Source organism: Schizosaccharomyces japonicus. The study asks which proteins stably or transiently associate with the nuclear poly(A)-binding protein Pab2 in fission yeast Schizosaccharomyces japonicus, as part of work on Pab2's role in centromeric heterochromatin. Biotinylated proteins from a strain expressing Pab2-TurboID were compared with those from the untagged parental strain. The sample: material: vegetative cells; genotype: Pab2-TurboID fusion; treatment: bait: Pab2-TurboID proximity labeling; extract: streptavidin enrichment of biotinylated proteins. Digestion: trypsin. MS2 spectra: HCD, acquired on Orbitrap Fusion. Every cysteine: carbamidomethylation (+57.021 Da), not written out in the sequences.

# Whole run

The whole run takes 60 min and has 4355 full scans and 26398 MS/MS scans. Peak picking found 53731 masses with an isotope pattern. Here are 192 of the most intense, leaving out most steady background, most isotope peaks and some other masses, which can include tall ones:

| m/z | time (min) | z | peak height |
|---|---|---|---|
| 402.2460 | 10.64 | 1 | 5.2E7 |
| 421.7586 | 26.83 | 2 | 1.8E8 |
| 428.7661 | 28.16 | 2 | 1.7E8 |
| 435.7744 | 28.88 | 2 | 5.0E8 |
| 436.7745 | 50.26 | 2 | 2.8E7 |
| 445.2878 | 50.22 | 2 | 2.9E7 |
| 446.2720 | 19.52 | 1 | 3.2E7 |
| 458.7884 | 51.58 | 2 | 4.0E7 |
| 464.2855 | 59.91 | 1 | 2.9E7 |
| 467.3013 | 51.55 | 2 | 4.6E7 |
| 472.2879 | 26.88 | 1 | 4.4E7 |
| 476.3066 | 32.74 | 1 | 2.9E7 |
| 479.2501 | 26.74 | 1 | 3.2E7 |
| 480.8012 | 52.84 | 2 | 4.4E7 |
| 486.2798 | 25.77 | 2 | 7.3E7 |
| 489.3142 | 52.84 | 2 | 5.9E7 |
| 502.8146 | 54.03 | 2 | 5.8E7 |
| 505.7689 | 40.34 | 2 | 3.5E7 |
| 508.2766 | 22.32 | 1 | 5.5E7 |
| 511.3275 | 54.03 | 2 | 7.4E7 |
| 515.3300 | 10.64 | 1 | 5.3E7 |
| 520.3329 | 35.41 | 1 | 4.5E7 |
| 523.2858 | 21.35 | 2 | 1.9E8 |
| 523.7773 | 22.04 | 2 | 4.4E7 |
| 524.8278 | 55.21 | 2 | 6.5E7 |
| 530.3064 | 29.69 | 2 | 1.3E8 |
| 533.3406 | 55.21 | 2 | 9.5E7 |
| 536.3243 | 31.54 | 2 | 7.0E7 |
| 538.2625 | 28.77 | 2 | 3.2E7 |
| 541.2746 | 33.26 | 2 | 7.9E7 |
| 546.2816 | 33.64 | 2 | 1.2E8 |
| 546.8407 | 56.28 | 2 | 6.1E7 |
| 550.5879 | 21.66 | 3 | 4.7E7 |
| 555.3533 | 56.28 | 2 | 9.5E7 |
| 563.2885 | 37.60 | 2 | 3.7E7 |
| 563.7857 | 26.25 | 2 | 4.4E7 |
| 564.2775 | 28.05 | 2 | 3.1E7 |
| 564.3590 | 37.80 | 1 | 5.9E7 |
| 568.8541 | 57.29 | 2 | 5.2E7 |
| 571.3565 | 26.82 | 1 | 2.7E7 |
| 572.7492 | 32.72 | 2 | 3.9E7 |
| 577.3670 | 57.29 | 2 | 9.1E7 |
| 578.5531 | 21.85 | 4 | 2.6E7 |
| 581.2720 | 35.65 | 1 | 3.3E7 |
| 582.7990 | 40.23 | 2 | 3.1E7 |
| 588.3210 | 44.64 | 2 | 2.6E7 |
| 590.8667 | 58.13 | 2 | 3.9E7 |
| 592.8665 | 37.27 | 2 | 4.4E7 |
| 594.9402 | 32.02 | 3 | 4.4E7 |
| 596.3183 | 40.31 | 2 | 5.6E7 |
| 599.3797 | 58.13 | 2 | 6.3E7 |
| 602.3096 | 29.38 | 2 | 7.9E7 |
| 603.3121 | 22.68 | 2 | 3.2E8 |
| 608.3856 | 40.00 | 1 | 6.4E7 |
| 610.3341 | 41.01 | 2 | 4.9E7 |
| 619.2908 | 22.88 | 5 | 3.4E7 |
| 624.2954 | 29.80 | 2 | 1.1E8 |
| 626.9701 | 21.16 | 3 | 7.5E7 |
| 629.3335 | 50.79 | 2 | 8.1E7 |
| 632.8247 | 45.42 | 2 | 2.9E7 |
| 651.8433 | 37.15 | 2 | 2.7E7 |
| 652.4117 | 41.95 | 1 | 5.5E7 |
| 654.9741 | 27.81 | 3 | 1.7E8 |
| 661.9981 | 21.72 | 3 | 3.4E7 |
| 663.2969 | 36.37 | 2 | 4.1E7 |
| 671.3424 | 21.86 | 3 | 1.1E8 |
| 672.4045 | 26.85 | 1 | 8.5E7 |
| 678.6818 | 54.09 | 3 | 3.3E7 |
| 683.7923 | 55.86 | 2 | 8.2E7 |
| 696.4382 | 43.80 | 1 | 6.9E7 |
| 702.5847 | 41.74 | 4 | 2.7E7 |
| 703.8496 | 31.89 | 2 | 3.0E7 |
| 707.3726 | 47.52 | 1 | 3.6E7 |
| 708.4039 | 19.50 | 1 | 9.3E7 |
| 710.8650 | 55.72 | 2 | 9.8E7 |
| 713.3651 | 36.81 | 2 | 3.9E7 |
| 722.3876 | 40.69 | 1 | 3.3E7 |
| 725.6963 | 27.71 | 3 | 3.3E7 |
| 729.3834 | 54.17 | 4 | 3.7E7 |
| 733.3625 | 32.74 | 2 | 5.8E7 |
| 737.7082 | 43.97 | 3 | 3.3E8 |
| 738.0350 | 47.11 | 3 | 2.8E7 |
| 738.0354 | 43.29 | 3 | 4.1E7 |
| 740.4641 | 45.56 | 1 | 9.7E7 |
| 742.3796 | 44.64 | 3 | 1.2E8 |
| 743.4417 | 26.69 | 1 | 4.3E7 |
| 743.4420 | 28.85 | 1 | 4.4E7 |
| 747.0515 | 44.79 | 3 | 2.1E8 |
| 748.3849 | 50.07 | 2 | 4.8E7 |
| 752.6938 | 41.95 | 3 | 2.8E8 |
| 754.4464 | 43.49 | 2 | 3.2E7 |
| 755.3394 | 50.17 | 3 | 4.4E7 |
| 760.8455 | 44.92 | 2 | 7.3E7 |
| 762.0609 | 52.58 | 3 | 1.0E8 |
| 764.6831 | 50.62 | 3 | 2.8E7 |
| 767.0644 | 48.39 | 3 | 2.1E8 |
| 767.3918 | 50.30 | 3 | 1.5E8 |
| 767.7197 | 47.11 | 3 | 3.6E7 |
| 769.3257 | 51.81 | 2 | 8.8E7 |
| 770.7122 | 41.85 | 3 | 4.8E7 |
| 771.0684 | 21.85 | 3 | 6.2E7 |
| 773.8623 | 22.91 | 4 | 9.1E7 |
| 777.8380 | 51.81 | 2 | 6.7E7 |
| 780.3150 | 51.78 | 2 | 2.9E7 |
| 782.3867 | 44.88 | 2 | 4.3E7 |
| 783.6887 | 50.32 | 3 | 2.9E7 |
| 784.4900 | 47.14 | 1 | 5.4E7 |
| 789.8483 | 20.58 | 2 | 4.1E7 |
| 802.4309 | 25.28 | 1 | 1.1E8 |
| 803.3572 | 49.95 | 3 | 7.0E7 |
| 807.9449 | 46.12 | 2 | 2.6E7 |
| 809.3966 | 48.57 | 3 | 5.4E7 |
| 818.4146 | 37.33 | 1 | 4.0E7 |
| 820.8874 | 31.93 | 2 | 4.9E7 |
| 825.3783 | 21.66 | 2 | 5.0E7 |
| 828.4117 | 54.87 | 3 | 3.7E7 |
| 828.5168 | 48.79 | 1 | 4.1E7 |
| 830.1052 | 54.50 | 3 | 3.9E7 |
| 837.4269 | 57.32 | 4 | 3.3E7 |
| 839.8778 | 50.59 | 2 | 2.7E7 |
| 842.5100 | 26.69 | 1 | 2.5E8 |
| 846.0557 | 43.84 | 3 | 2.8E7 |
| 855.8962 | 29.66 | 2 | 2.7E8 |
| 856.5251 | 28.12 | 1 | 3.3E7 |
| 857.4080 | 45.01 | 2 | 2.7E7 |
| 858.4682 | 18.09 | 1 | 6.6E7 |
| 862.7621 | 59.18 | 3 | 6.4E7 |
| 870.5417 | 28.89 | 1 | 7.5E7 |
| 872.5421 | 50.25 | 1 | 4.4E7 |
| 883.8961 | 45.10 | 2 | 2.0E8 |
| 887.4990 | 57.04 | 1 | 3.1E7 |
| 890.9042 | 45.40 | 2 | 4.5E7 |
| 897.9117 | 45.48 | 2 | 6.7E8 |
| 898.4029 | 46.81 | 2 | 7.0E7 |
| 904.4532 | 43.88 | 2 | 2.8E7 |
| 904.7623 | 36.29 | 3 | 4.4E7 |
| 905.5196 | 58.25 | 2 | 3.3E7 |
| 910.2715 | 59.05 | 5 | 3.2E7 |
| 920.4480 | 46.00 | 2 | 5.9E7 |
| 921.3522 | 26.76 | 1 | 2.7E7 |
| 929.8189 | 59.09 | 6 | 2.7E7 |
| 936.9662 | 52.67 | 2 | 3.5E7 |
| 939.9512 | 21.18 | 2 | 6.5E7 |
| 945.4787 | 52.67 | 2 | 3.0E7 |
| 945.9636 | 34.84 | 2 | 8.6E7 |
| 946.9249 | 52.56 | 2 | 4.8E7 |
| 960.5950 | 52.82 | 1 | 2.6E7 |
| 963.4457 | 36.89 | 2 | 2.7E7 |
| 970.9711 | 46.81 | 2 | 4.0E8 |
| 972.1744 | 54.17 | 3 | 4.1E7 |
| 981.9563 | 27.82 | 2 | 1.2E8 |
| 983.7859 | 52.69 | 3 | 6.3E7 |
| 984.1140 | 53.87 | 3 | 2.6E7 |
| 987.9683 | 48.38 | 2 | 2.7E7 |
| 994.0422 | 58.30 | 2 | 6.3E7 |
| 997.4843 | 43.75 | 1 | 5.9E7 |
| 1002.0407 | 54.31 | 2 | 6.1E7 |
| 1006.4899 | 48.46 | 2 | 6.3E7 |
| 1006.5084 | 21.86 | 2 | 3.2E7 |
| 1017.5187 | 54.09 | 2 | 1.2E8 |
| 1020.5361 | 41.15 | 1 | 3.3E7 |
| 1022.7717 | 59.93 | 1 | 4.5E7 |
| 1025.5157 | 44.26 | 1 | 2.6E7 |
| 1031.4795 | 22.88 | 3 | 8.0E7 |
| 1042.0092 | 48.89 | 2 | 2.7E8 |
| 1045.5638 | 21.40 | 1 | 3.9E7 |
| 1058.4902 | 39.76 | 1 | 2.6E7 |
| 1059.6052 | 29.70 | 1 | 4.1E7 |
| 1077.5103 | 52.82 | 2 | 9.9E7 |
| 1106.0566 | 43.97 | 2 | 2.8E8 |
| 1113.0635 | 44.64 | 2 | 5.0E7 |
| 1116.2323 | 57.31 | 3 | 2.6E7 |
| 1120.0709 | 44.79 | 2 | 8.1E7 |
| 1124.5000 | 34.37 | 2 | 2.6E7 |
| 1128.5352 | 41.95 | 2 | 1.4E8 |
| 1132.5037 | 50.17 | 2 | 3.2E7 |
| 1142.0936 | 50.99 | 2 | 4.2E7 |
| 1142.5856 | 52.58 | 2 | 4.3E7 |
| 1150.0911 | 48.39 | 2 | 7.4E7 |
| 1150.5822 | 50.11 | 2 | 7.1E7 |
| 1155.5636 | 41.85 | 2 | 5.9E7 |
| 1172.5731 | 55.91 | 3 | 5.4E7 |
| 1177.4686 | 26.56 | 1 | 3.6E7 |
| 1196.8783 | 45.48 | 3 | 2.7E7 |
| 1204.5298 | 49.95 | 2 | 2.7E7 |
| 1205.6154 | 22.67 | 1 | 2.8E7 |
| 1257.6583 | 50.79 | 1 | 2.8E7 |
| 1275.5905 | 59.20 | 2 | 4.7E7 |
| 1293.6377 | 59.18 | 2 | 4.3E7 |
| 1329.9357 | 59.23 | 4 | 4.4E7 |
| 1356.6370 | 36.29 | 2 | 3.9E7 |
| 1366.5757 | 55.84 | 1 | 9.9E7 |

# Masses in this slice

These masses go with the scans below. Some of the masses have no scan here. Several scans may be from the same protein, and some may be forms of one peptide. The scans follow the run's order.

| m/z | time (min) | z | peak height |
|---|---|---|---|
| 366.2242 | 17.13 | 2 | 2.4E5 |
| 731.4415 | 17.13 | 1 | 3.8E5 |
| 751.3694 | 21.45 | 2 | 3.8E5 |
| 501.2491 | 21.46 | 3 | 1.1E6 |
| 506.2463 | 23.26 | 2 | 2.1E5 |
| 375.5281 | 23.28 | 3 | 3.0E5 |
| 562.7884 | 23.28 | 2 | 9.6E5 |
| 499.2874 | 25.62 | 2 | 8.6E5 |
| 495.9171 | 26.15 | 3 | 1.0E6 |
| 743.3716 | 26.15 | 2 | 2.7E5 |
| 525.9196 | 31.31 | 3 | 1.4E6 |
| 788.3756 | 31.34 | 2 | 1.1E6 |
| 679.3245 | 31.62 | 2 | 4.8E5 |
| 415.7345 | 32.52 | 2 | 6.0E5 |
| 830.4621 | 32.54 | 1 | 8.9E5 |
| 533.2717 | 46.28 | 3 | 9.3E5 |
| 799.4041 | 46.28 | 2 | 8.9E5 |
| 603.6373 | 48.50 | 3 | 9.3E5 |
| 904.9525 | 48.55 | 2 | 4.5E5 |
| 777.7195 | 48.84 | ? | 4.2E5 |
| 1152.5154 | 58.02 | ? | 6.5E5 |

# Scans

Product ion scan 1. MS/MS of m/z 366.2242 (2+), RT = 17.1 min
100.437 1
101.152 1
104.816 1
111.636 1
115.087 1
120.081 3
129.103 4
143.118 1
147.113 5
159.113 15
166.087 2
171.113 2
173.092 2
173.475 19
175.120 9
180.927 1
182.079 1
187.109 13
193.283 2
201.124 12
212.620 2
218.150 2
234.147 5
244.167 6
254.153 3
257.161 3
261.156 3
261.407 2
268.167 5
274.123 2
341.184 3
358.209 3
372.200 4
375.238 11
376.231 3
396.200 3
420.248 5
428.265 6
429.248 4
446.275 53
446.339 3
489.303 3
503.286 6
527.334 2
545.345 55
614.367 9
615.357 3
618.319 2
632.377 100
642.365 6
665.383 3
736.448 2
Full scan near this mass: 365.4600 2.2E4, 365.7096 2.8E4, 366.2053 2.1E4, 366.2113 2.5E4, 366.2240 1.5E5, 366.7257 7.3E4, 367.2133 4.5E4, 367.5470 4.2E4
Assignments:
143.12,internal-VA-CO
159.11,a2
171.11,internal-VA
173.09,internal-AT
175.12,y1
187.11,b2
201.12,internal-TV
257.16,y2-NH3
268.17,b3-H2O
358.21,y3-NH3
375.24,y3
428.27,y4-H2O
429.25,y4-NH3
446.28,y4
527.33,y5-H2O
545.35,y5
614.37,y6-H2O
615.36,y6-NH3
632.38,y6
Candidate sequences:
#1 VSVATVR, probability 0.99
Source protein: Ribosomal protein (rpl1a, B6K2R5)

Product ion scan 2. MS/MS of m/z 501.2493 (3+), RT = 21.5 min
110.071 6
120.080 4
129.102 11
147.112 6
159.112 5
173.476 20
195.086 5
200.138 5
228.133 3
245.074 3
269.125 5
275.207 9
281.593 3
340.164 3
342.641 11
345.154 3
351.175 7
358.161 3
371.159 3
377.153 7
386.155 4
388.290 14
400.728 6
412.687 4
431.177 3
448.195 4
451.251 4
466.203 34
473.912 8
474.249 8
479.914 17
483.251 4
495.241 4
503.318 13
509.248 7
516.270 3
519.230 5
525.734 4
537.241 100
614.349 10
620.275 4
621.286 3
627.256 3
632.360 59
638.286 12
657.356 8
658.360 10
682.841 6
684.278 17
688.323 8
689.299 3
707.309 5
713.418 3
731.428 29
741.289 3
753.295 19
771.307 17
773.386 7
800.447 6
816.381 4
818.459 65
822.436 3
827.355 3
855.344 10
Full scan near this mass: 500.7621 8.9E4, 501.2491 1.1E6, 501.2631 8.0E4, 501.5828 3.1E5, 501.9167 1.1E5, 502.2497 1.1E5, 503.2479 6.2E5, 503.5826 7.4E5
Assignments:
110.07,imm H
129.10,y1-H2O
147.11,y1
195.09,b2
245.07,internal-ED
269.13,b6^2+
275.21,y2
342.64,b7^2+
351.18,b4
358.16,internal-EDL
377.15,b8-H2O^2+
386.16,b8^2+
388.29,y3
400.73,y7-H2O^2+
431.18,internal-SVED
448.20,b5-H2O
451.25,y8-CH4SO^2+
466.20,b5
474.25,y8-H2O^2+
479.91,precursor-CH4SO^3+
483.25,y8^2+
495.24,precursor-H2O^3+
503.32,y4
509.25,a6
519.23,b6-H2O
537.24,b6
614.35,y5-H2O
620.28,b7-CH4SO
632.36,y5
682.84,y13^2+
684.28,b7
707.31,b8-CH4SO
713.42,y6-H2O
731.43,y6
753.30,b8-H2O
771.31,b8
800.45,y7-H2O
818.46,y7
Candidate sequences:
#1 HGGVDAM[+15.9949]SVEDLKK, probability 0.99
Source protein: Ribosomal protein (rpl1a, B6K2R5)

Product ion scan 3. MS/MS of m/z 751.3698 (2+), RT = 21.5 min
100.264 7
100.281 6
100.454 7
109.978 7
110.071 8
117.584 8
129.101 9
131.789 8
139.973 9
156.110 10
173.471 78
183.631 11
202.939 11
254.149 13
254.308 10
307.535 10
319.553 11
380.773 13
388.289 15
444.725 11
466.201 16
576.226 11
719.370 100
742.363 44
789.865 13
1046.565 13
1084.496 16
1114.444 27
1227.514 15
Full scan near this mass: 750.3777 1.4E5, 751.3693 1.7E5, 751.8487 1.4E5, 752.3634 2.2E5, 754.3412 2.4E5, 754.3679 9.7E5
Assignments:
110.07,imm H
129.10,y1-H2O
388.29,y3
466.20,b5
719.37,precursor-CH4SO^2+
742.36,precursor-H2O^2+
1114.44,b11
1227.51,b12
Candidate sequences:
#1 HGGVDAM[+15.9949]SVEDLKK, probability 0.60
#2 other, probability 0.40
Source protein: Ribosomal protein (rpl1a, B6K2R5), if the peptide is right

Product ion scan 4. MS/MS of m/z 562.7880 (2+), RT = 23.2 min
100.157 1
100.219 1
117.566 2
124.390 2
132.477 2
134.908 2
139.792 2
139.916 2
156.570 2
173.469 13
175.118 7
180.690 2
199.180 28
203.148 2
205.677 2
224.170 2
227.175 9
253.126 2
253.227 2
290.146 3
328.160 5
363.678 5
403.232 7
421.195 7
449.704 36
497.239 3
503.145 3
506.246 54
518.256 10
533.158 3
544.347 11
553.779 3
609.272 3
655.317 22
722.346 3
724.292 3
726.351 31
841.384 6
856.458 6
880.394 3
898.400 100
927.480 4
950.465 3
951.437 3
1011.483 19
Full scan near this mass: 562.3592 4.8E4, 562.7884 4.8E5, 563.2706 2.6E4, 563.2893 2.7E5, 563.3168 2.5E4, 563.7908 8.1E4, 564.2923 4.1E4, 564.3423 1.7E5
Assignments:
175.12,y1
199.18,a2
227.18,b2
290.15,y2
328.16,y5^2+
363.68,y6^2+
403.23,y3
421.20,y7^2+
449.70,y8^2+
497.24,y9-H2O^2+
506.25,y9^2+
518.26,y4
553.78,precursor-H2O^2+
655.32,y5
722.35,b7
726.35,y6
841.38,y7
880.39,y8-H2O
898.40,y8
950.47,b9
1011.48,y9
Candidate sequences:
#1 ILGDAHDLDR, probability 0.99
Source protein: Ribosomal protein (rpl1a, B6K2R5)

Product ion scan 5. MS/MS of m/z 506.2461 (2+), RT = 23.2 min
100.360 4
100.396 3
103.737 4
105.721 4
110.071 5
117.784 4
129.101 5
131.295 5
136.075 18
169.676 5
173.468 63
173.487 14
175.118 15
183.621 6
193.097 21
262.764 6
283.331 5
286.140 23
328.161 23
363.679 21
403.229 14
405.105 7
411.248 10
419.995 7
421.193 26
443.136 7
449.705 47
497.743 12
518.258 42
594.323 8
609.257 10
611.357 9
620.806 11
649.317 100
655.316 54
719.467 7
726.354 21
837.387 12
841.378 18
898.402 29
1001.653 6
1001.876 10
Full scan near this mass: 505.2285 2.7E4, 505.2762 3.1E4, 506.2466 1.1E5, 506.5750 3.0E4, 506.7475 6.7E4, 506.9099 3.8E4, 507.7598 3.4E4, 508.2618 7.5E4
Compared with scan 4, this peptide measures about 113.08 Da lighter. The two peak together, so the shorter may have broken off the longer in the ion source. The peaks in common include scan 4's y5, y5^2+, y6, y6^2+, y7, y7^2+, y8 and y8^2+. Shifted by that mass: that scan's b7 to 609.26 (b6 here).
Assignments:
110.07,imm H
175.12,y1
286.14,b3
328.16,y5^2+
363.68,y6^2+
403.23,y3
421.19,y7^2+
449.71,y8^2+
518.26,y4
609.26,b6
655.32,y5
726.35,y6
841.38,y7
898.40,y8
Candidate sequences:
#1 LGDAHDLDR, probability 0.99
Source protein: Ribosomal protein (rpl1a, B6K2R5)

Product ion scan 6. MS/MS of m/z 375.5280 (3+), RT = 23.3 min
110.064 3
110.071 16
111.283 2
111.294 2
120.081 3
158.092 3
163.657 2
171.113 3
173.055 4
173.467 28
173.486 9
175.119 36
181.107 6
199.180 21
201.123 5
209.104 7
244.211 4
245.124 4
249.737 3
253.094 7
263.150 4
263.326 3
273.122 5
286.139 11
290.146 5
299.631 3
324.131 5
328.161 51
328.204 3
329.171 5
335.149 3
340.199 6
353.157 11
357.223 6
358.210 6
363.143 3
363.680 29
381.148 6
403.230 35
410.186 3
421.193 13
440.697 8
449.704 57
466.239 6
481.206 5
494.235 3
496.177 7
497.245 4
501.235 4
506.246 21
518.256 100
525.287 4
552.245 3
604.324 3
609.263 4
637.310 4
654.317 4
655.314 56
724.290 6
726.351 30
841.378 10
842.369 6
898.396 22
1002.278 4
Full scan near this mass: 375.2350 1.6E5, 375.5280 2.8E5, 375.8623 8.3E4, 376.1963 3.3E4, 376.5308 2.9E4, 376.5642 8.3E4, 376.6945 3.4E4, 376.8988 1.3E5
The same neutral mass as scan 4, in a different charge state and at about the same time. Shared peaks include that scan's y5^2+, y6, y6^2+, y7, y7^2+, y8, y8^2+ and y9^2+.
Assignments:
110.07,imm H
158.09,y1-NH3
171.11,internal-LG
173.06,internal-GD
175.12,y1
181.11,internal-AH-CO
199.18,a2
209.10,internal-AH
253.09,internal-HD
273.12,y2-NH3
286.14,internal-LGD
290.15,y2
324.13,internal-DAH
328.16,y5^2+
363.68,y6^2+
403.23,y3
421.19,y7^2+
440.70,y8-H2O^2+
449.70,y8^2+
481.21,internal-HDLD
497.25,y9-H2O^2+
506.25,y9^2+
518.26,y4
637.31,y5-H2O
655.31,y5
726.35,y6
841.38,y7
898.40,y8
Candidate sequences:
#1 ILGDAHDLDR, probability 0.99
Source protein: Ribosomal protein (rpl1a, B6K2R5)

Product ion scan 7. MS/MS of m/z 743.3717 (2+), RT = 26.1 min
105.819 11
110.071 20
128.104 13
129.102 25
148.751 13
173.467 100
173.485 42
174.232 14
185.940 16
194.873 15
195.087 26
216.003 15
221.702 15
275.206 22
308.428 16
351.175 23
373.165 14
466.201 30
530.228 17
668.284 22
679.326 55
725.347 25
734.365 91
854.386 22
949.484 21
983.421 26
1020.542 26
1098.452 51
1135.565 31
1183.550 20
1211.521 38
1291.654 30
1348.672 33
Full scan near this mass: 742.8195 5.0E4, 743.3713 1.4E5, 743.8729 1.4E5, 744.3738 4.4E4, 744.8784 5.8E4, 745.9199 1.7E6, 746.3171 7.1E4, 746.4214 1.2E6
Compared with scan 2, this peptide measures about 16.00 Da lighter. The peaks in common include scan 2's b2, b4, b5 and y2. Shifted by that mass: that scan's b7 to 668.28.
Assignments:
110.07,imm H
129.10,y1-H2O
195.09,b2
275.21,y2
351.18,b4
466.20,b5
668.28,b7
734.37,precursor-H2O^2+
854.39,b9
949.48,y8
983.42,b10
1020.54,y9
1098.45,b11
1135.57,y10
1211.52,b12
1291.65,y12
1348.67,y13
Candidate sequences:
#1 HGGVDAMSVEDLKK, probability 0.99
Source protein: Ribosomal protein (rpl1a, B6K2R5)

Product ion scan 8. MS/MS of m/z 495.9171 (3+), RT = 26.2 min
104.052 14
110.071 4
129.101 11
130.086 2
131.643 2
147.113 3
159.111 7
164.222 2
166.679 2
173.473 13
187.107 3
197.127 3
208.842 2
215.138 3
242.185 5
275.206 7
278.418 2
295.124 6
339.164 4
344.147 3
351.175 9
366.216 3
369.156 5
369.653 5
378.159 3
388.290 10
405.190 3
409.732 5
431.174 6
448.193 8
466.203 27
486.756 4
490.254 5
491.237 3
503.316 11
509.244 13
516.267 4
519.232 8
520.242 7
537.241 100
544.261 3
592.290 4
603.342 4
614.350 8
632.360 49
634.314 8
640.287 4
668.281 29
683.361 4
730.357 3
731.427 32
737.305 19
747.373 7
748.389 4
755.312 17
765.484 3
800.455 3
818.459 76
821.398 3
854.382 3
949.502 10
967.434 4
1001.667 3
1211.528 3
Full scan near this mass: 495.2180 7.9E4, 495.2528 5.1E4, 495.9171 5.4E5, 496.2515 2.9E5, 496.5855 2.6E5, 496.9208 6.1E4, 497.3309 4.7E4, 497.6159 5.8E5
The same neutral mass as scan 7, in a different charge state and at about the same time. The peaks in common include scan 7's b4, b5, b7, b9, b12, y2 and y8.
Assignments:
104.05,imm M
110.07,imm H
129.10,y1-H2O
130.09,y1-NH3
147.11,y1
159.11,internal-SV-CO
187.11,internal-SV
242.19,internal-LK
275.21,y2
344.15,internal-VED
351.18,b4
366.22,y6^2+
369.16,b8-H2O^2+
378.16,b8^2+
388.29,y3
409.73,y7^2+
431.17,internal-SVED
448.19,b5-H2O
466.20,b5
503.32,y4
509.24,a6
519.23,b6-H2O
537.24,b6
614.35,y5-H2O
632.36,y5
640.29,a7
668.28,b7
731.43,y6
737.31,b8-H2O
755.31,b8
800.46,y7-H2O
818.46,y7
854.38,b9
949.50,y8
1211.53,b12
Candidate sequences:
#1 HGGVDAMSVEDLKK, probability 0.99
Source protein: Ribosomal protein (rpl1a, B6K2R5)

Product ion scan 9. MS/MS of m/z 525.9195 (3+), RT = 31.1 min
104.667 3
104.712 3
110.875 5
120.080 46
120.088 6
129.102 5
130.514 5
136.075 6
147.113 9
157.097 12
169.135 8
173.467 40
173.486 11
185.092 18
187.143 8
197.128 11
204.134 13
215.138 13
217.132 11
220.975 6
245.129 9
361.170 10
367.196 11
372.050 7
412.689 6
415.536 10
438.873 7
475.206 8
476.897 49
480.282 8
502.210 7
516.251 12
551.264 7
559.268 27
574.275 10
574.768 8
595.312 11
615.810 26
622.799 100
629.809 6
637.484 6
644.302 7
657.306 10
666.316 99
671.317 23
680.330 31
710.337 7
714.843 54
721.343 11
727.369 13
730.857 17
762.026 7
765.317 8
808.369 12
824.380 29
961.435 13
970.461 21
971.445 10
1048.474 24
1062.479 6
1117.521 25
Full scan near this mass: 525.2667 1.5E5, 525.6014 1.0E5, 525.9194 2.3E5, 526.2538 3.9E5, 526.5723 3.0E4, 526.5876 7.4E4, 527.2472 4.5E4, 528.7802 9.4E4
Assignments:
120.08,imm F
129.10,y1-H2O
136.08,imm Y
147.11,y1
157.10,internal-PS-CO
169.14,internal-PV-CO
185.09,internal-PS
197.13,internal-PV
204.13,y2
217.13,a2
245.13,b2
367.20,y3
412.69,y7^2+
415.54,y11^3+
476.90,y13^3+
480.28,y4
574.28,y10^2+
595.31,y5
622.80,y11^2+
657.31,y12-H2O^2+
666.32,y12^2+
710.34,y6
714.84,y13^2+
824.38,y7
961.44,y8
1048.47,y9
Candidate sequences:
#1 FPSPVSHNDDLYGK, probability 0.99
Source protein: Ribosomal protein (rpl1a, B6K2R5)

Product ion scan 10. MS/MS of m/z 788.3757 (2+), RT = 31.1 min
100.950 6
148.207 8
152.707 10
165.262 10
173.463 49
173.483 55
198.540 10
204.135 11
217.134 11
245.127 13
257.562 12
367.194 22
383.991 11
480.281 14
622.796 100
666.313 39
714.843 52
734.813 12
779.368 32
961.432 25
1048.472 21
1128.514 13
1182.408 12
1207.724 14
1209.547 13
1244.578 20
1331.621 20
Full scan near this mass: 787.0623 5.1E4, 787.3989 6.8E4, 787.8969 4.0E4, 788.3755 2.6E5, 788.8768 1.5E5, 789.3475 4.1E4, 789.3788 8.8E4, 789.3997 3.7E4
Same neutral mass as scan 9, at another charge and at about the same time. Recurring here: scan 9's y2, y3, y4, y8, y9, y11^2+, y12^2+ and y13^2+.
Assignments:
204.14,y2
217.13,a2
245.13,b2
367.19,y3
480.28,y4
622.80,y11^2+
666.31,y12^2+
714.84,y13^2+
779.37,precursor-H2O^2+
961.43,y8
1048.47,y9
1209.55,b11
1244.58,y11
1331.62,y12
Candidate sequences:
#1 FPSPVSHNDDLYGK, probability 0.99
Source protein: Ribosomal protein (rpl1a, B6K2R5)

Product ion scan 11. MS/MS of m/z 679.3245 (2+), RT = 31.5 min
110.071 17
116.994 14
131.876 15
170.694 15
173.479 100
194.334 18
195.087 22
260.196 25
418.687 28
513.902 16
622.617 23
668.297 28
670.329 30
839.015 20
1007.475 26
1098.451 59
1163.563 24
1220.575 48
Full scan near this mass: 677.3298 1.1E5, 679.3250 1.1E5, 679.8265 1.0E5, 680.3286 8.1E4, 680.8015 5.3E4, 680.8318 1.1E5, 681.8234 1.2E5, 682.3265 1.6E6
Compared with scan 7, this peptide measures about 128.09 Da lighter. Shared peaks include scan 7's b2 and b11. Shifted by that mass: scan 7's y10 to 1007.48 (y9 here), y12 to 1163.56 (y11 here), y13 to 1220.58 (y12 here).
Assignments:
110.07,imm H
195.09,b2
260.20,y2
418.69,b9-H2O^2+
670.33,precursor-H2O^2+
1007.48,y9
1098.45,b11
1163.56,y11
1220.58,y12
Candidate sequences:
#1 HGGVDAMSVEDLK, probability 0.90
Source protein: Ribosomal protein (rpl1a, B6K2R5)

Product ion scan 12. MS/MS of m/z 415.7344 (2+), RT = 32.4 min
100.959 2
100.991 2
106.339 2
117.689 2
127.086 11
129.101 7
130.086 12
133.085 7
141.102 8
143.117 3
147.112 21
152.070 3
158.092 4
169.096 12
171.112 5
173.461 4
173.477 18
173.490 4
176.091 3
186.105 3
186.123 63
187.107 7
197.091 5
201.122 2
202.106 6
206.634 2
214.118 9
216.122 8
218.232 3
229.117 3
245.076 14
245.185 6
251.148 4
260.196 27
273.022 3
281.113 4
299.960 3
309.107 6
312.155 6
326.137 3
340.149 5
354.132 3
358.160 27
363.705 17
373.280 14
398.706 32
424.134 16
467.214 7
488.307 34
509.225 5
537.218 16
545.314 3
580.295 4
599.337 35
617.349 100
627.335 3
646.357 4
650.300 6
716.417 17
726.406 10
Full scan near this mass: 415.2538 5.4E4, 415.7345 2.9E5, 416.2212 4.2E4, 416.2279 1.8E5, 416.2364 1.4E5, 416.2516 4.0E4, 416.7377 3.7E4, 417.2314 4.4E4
Assignments:
129.10,y1-H2O
130.09,y1-NH3
147.11,y1
186.12,a2
197.09,b2-NH3
201.12,internal-VE-CO
214.12,b2
229.12,internal-VE
245.08,internal-ED
260.20,y2
326.14,b3-NH3
340.15,internal-EDI-H2O
358.16,internal-EDI
373.28,y3
488.31,y4
599.34,y5-H2O
617.35,y5
716.42,y6
Candidate sequences:
#1 NVEDILK, probability 0.98
Source protein: Ribosomal protein (rpl1a, B6K2R5)

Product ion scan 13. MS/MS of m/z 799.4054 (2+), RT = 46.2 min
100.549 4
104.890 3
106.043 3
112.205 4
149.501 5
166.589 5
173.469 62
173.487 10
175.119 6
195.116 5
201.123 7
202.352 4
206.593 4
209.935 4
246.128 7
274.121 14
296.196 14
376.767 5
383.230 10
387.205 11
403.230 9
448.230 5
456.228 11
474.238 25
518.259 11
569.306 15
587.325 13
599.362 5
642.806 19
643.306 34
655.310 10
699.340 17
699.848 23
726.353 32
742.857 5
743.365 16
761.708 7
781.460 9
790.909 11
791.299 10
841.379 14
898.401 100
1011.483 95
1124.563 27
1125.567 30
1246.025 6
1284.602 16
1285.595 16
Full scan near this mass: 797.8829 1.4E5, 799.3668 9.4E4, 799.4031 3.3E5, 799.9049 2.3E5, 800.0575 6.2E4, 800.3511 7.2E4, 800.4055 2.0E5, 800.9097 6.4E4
Compared with scan 6, the neutral mass is about 473.23 Da heavier. Recurring here: that scan's y1, y3, y4, y5, y6, y7 and y8. Shifted by that mass, divided by the ion's charge: scan 6's y9^2+ to 742.86 (y13^2+ here).
Assignments:
175.12,y1
201.12,b2
246.13,internal-IC-CO
274.12,internal-IC
296.20,b3-H2O
387.21,internal-ICI
403.23,y3
456.23,b4-H2O
474.24,b4
518.26,y4
569.31,b5-H2O
587.33,b5
642.81,y11^2+
655.31,y5
699.34,y12^2+
699.85,y12^2+ 13C
726.35,y6
742.86,y13^2+
841.38,y7
898.40,y8
1011.48,y9
1124.56,y10
1125.57,y10 13C
1284.60,y11
1285.60,y11 13C
Candidate sequences:
#1 LSICILGDAHDLDR, probability 0.99
Source protein: Ribosomal protein (rpl1a, B6K2R5)

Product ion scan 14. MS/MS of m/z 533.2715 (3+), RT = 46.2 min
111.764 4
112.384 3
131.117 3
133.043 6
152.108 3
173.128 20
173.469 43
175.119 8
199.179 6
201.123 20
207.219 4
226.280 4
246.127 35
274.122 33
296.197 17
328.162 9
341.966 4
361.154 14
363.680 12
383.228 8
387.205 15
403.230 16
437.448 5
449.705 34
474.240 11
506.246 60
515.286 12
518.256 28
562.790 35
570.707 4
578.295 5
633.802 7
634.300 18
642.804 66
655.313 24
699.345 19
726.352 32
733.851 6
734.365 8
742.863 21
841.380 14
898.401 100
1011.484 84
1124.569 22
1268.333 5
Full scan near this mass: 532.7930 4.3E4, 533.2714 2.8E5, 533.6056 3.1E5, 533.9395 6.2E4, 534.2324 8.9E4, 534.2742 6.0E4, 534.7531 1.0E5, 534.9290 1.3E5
Same neutral mass as scan 13, at another charge and at about the same time. Shared peaks include that scan's y6, y7, y8, y9, y10, y11^2+, y12^2+ and y13^2+.
Assignments:
133.04,imm C(cam)
173.13,a2
175.12,y1
201.12,b2
246.13,internal-IC-CO
274.12,internal-IC
296.20,b3-H2O
328.16,y5^2+
361.15,internal-SIC
363.68,y6^2+
387.21,internal-ICI
403.23,y3
449.71,y8^2+
474.24,b4
506.25,y9^2+
518.26,y4
562.79,y10^2+
633.80,y11-H2O^2+
642.80,y11^2+
655.31,y5
699.35,y12^2+
726.35,y6
733.85,y13-H2O^2+
742.86,y13^2+
841.38,y7
898.40,y8
1011.48,y9
1124.57,y10
Candidate sequences:
#1 LSICILGDAHDLDR, probability 0.99
Source protein: Ribosomal protein (rpl1a, B6K2R5)

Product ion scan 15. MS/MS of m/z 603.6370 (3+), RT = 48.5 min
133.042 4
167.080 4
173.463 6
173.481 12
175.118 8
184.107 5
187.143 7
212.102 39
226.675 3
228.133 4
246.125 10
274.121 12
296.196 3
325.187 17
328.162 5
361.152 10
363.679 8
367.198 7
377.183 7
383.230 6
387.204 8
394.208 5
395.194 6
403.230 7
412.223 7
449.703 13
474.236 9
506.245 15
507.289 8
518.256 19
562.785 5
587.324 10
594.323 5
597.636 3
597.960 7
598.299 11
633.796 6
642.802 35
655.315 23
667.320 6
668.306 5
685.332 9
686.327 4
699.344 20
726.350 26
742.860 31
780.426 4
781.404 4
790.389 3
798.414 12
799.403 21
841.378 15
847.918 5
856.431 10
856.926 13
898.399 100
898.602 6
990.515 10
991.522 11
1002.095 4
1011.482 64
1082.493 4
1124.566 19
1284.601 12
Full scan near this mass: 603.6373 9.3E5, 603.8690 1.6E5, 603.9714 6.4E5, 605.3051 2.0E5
Against scan 13, the neutral mass is about 211.09 Da heavier. The peaks in common include that scan's y7, y8, y9, y10, y11, y11^2+, y12^2+ and y13^2+. Moved by the same mass: scan 13's b2 to 412.22 (b4 here), b4 to 685.33 (b6 here), b5 to 798.41 (b7 here).
Assignments:
133.04,imm C(cam)
175.12,y1
184.11,a2
212.10,b2
228.13,internal-NL
246.13,internal-IC-CO
274.12,internal-IC
325.19,b3
328.16,y5^2+
361.15,internal-SIC
363.68,y6^2+
387.20,internal-ICI
394.21,b4-H2O
395.19,b4-NH3
403.23,y3
412.22,b4
449.70,y8^2+
474.24,internal-LSIC
506.25,y9^2+
507.29,b5-H2O
518.26,y4
562.79,y10^2+
597.64,precursor-H2O^3+
597.96,precursor-NH3^3+
598.30,precursor-NH3^3+ 13C
633.80,y11-H2O^2+
642.80,y11^2+
655.32,y5
667.32,b6-H2O
668.31,b6-NH3
685.33,b6
699.34,y12^2+
726.35,y6
742.86,y13^2+
790.39,y14-H2O^2+
798.41,b7
799.40,y14^2+
841.38,y7
847.92,y15-NH3^2+
856.43,y15^2+
856.93,y15^2+ 13C
898.40,y8
1011.48,y9
1124.57,y10
1284.60,y11
Candidate sequences:
#1 PNLSICILGDAHDLDR, probability 0.99
Source protein: Ribosomal protein (rpl1a, B6K2R5)

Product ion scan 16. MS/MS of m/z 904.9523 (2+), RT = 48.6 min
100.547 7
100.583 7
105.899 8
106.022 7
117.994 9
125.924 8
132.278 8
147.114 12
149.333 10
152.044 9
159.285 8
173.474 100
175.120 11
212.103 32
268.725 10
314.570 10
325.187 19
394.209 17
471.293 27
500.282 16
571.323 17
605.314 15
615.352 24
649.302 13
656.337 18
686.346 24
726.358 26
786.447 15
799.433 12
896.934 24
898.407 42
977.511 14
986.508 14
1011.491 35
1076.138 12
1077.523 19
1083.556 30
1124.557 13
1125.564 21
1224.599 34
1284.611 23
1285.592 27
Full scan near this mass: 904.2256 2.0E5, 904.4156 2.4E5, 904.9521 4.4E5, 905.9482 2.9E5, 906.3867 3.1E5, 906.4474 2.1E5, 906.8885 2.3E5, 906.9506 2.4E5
The same neutral mass as scan 15, at another charge and at about the same time. Shared peaks include that scan's b2, b3, y1, y6, y8, y9 and y11.
Assignments:
175.12,y1
212.10,b2
325.19,b3
394.21,b4-H2O
726.36,y6
898.41,y8
1011.49,y9
1083.56,b10
1284.61,y11
Candidate sequences:
#1 PNLSICILGDAHDLDR, probability 0.99
Source protein: Ribosomal protein (rpl1a, B6K2R5)

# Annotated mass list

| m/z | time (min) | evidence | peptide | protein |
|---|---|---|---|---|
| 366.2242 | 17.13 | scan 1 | VSVATVR | rpl1a |
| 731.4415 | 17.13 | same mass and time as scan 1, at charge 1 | VSVATVR | rpl1a |
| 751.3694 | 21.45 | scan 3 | HGGVDAM[+15.9949]SVEDLKK (uncertain) | rpl1a, if the peptide is right |
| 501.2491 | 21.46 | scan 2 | HGGVDAM[+15.9949]SVEDLKK | rpl1a |
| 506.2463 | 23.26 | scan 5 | LGDAHDLDR | rpl1a |
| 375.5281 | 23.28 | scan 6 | ILGDAHDLDR | rpl1a |
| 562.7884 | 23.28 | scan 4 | ILGDAHDLDR | rpl1a |
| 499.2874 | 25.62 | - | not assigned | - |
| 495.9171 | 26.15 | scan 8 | HGGVDAMSVEDLKK | rpl1a |
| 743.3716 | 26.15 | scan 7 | HGGVDAMSVEDLKK | rpl1a |
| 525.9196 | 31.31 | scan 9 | FPSPVSHNDDLYGK | rpl1a |
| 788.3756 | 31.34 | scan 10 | FPSPVSHNDDLYGK | rpl1a |
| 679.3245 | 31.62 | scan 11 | HGGVDAMSVEDLK | rpl1a |
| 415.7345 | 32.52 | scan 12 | NVEDILK | rpl1a |
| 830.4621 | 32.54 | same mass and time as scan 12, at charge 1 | NVEDILK | rpl1a |
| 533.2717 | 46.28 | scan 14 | LSICILGDAHDLDR | rpl1a |
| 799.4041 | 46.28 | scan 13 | LSICILGDAHDLDR | rpl1a |
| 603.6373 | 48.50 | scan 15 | PNLSICILGDAHDLDR | rpl1a |
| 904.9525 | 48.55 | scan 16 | PNLSICILGDAHDLDR | rpl1a |
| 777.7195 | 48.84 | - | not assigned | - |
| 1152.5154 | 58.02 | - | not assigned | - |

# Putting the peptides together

- Scans 1, 2, 4, 5, 6, 7, 8, 9, 10, 11, 12, 13, 14, 15 and 16: 9 peptides of Ribosomal protein (rpl1a, B6K2R5). These scans cover residues 4-10, 12-18, 60-75, 78-91 and 133-146 of its 216 residues. Scan 3 may belong here too.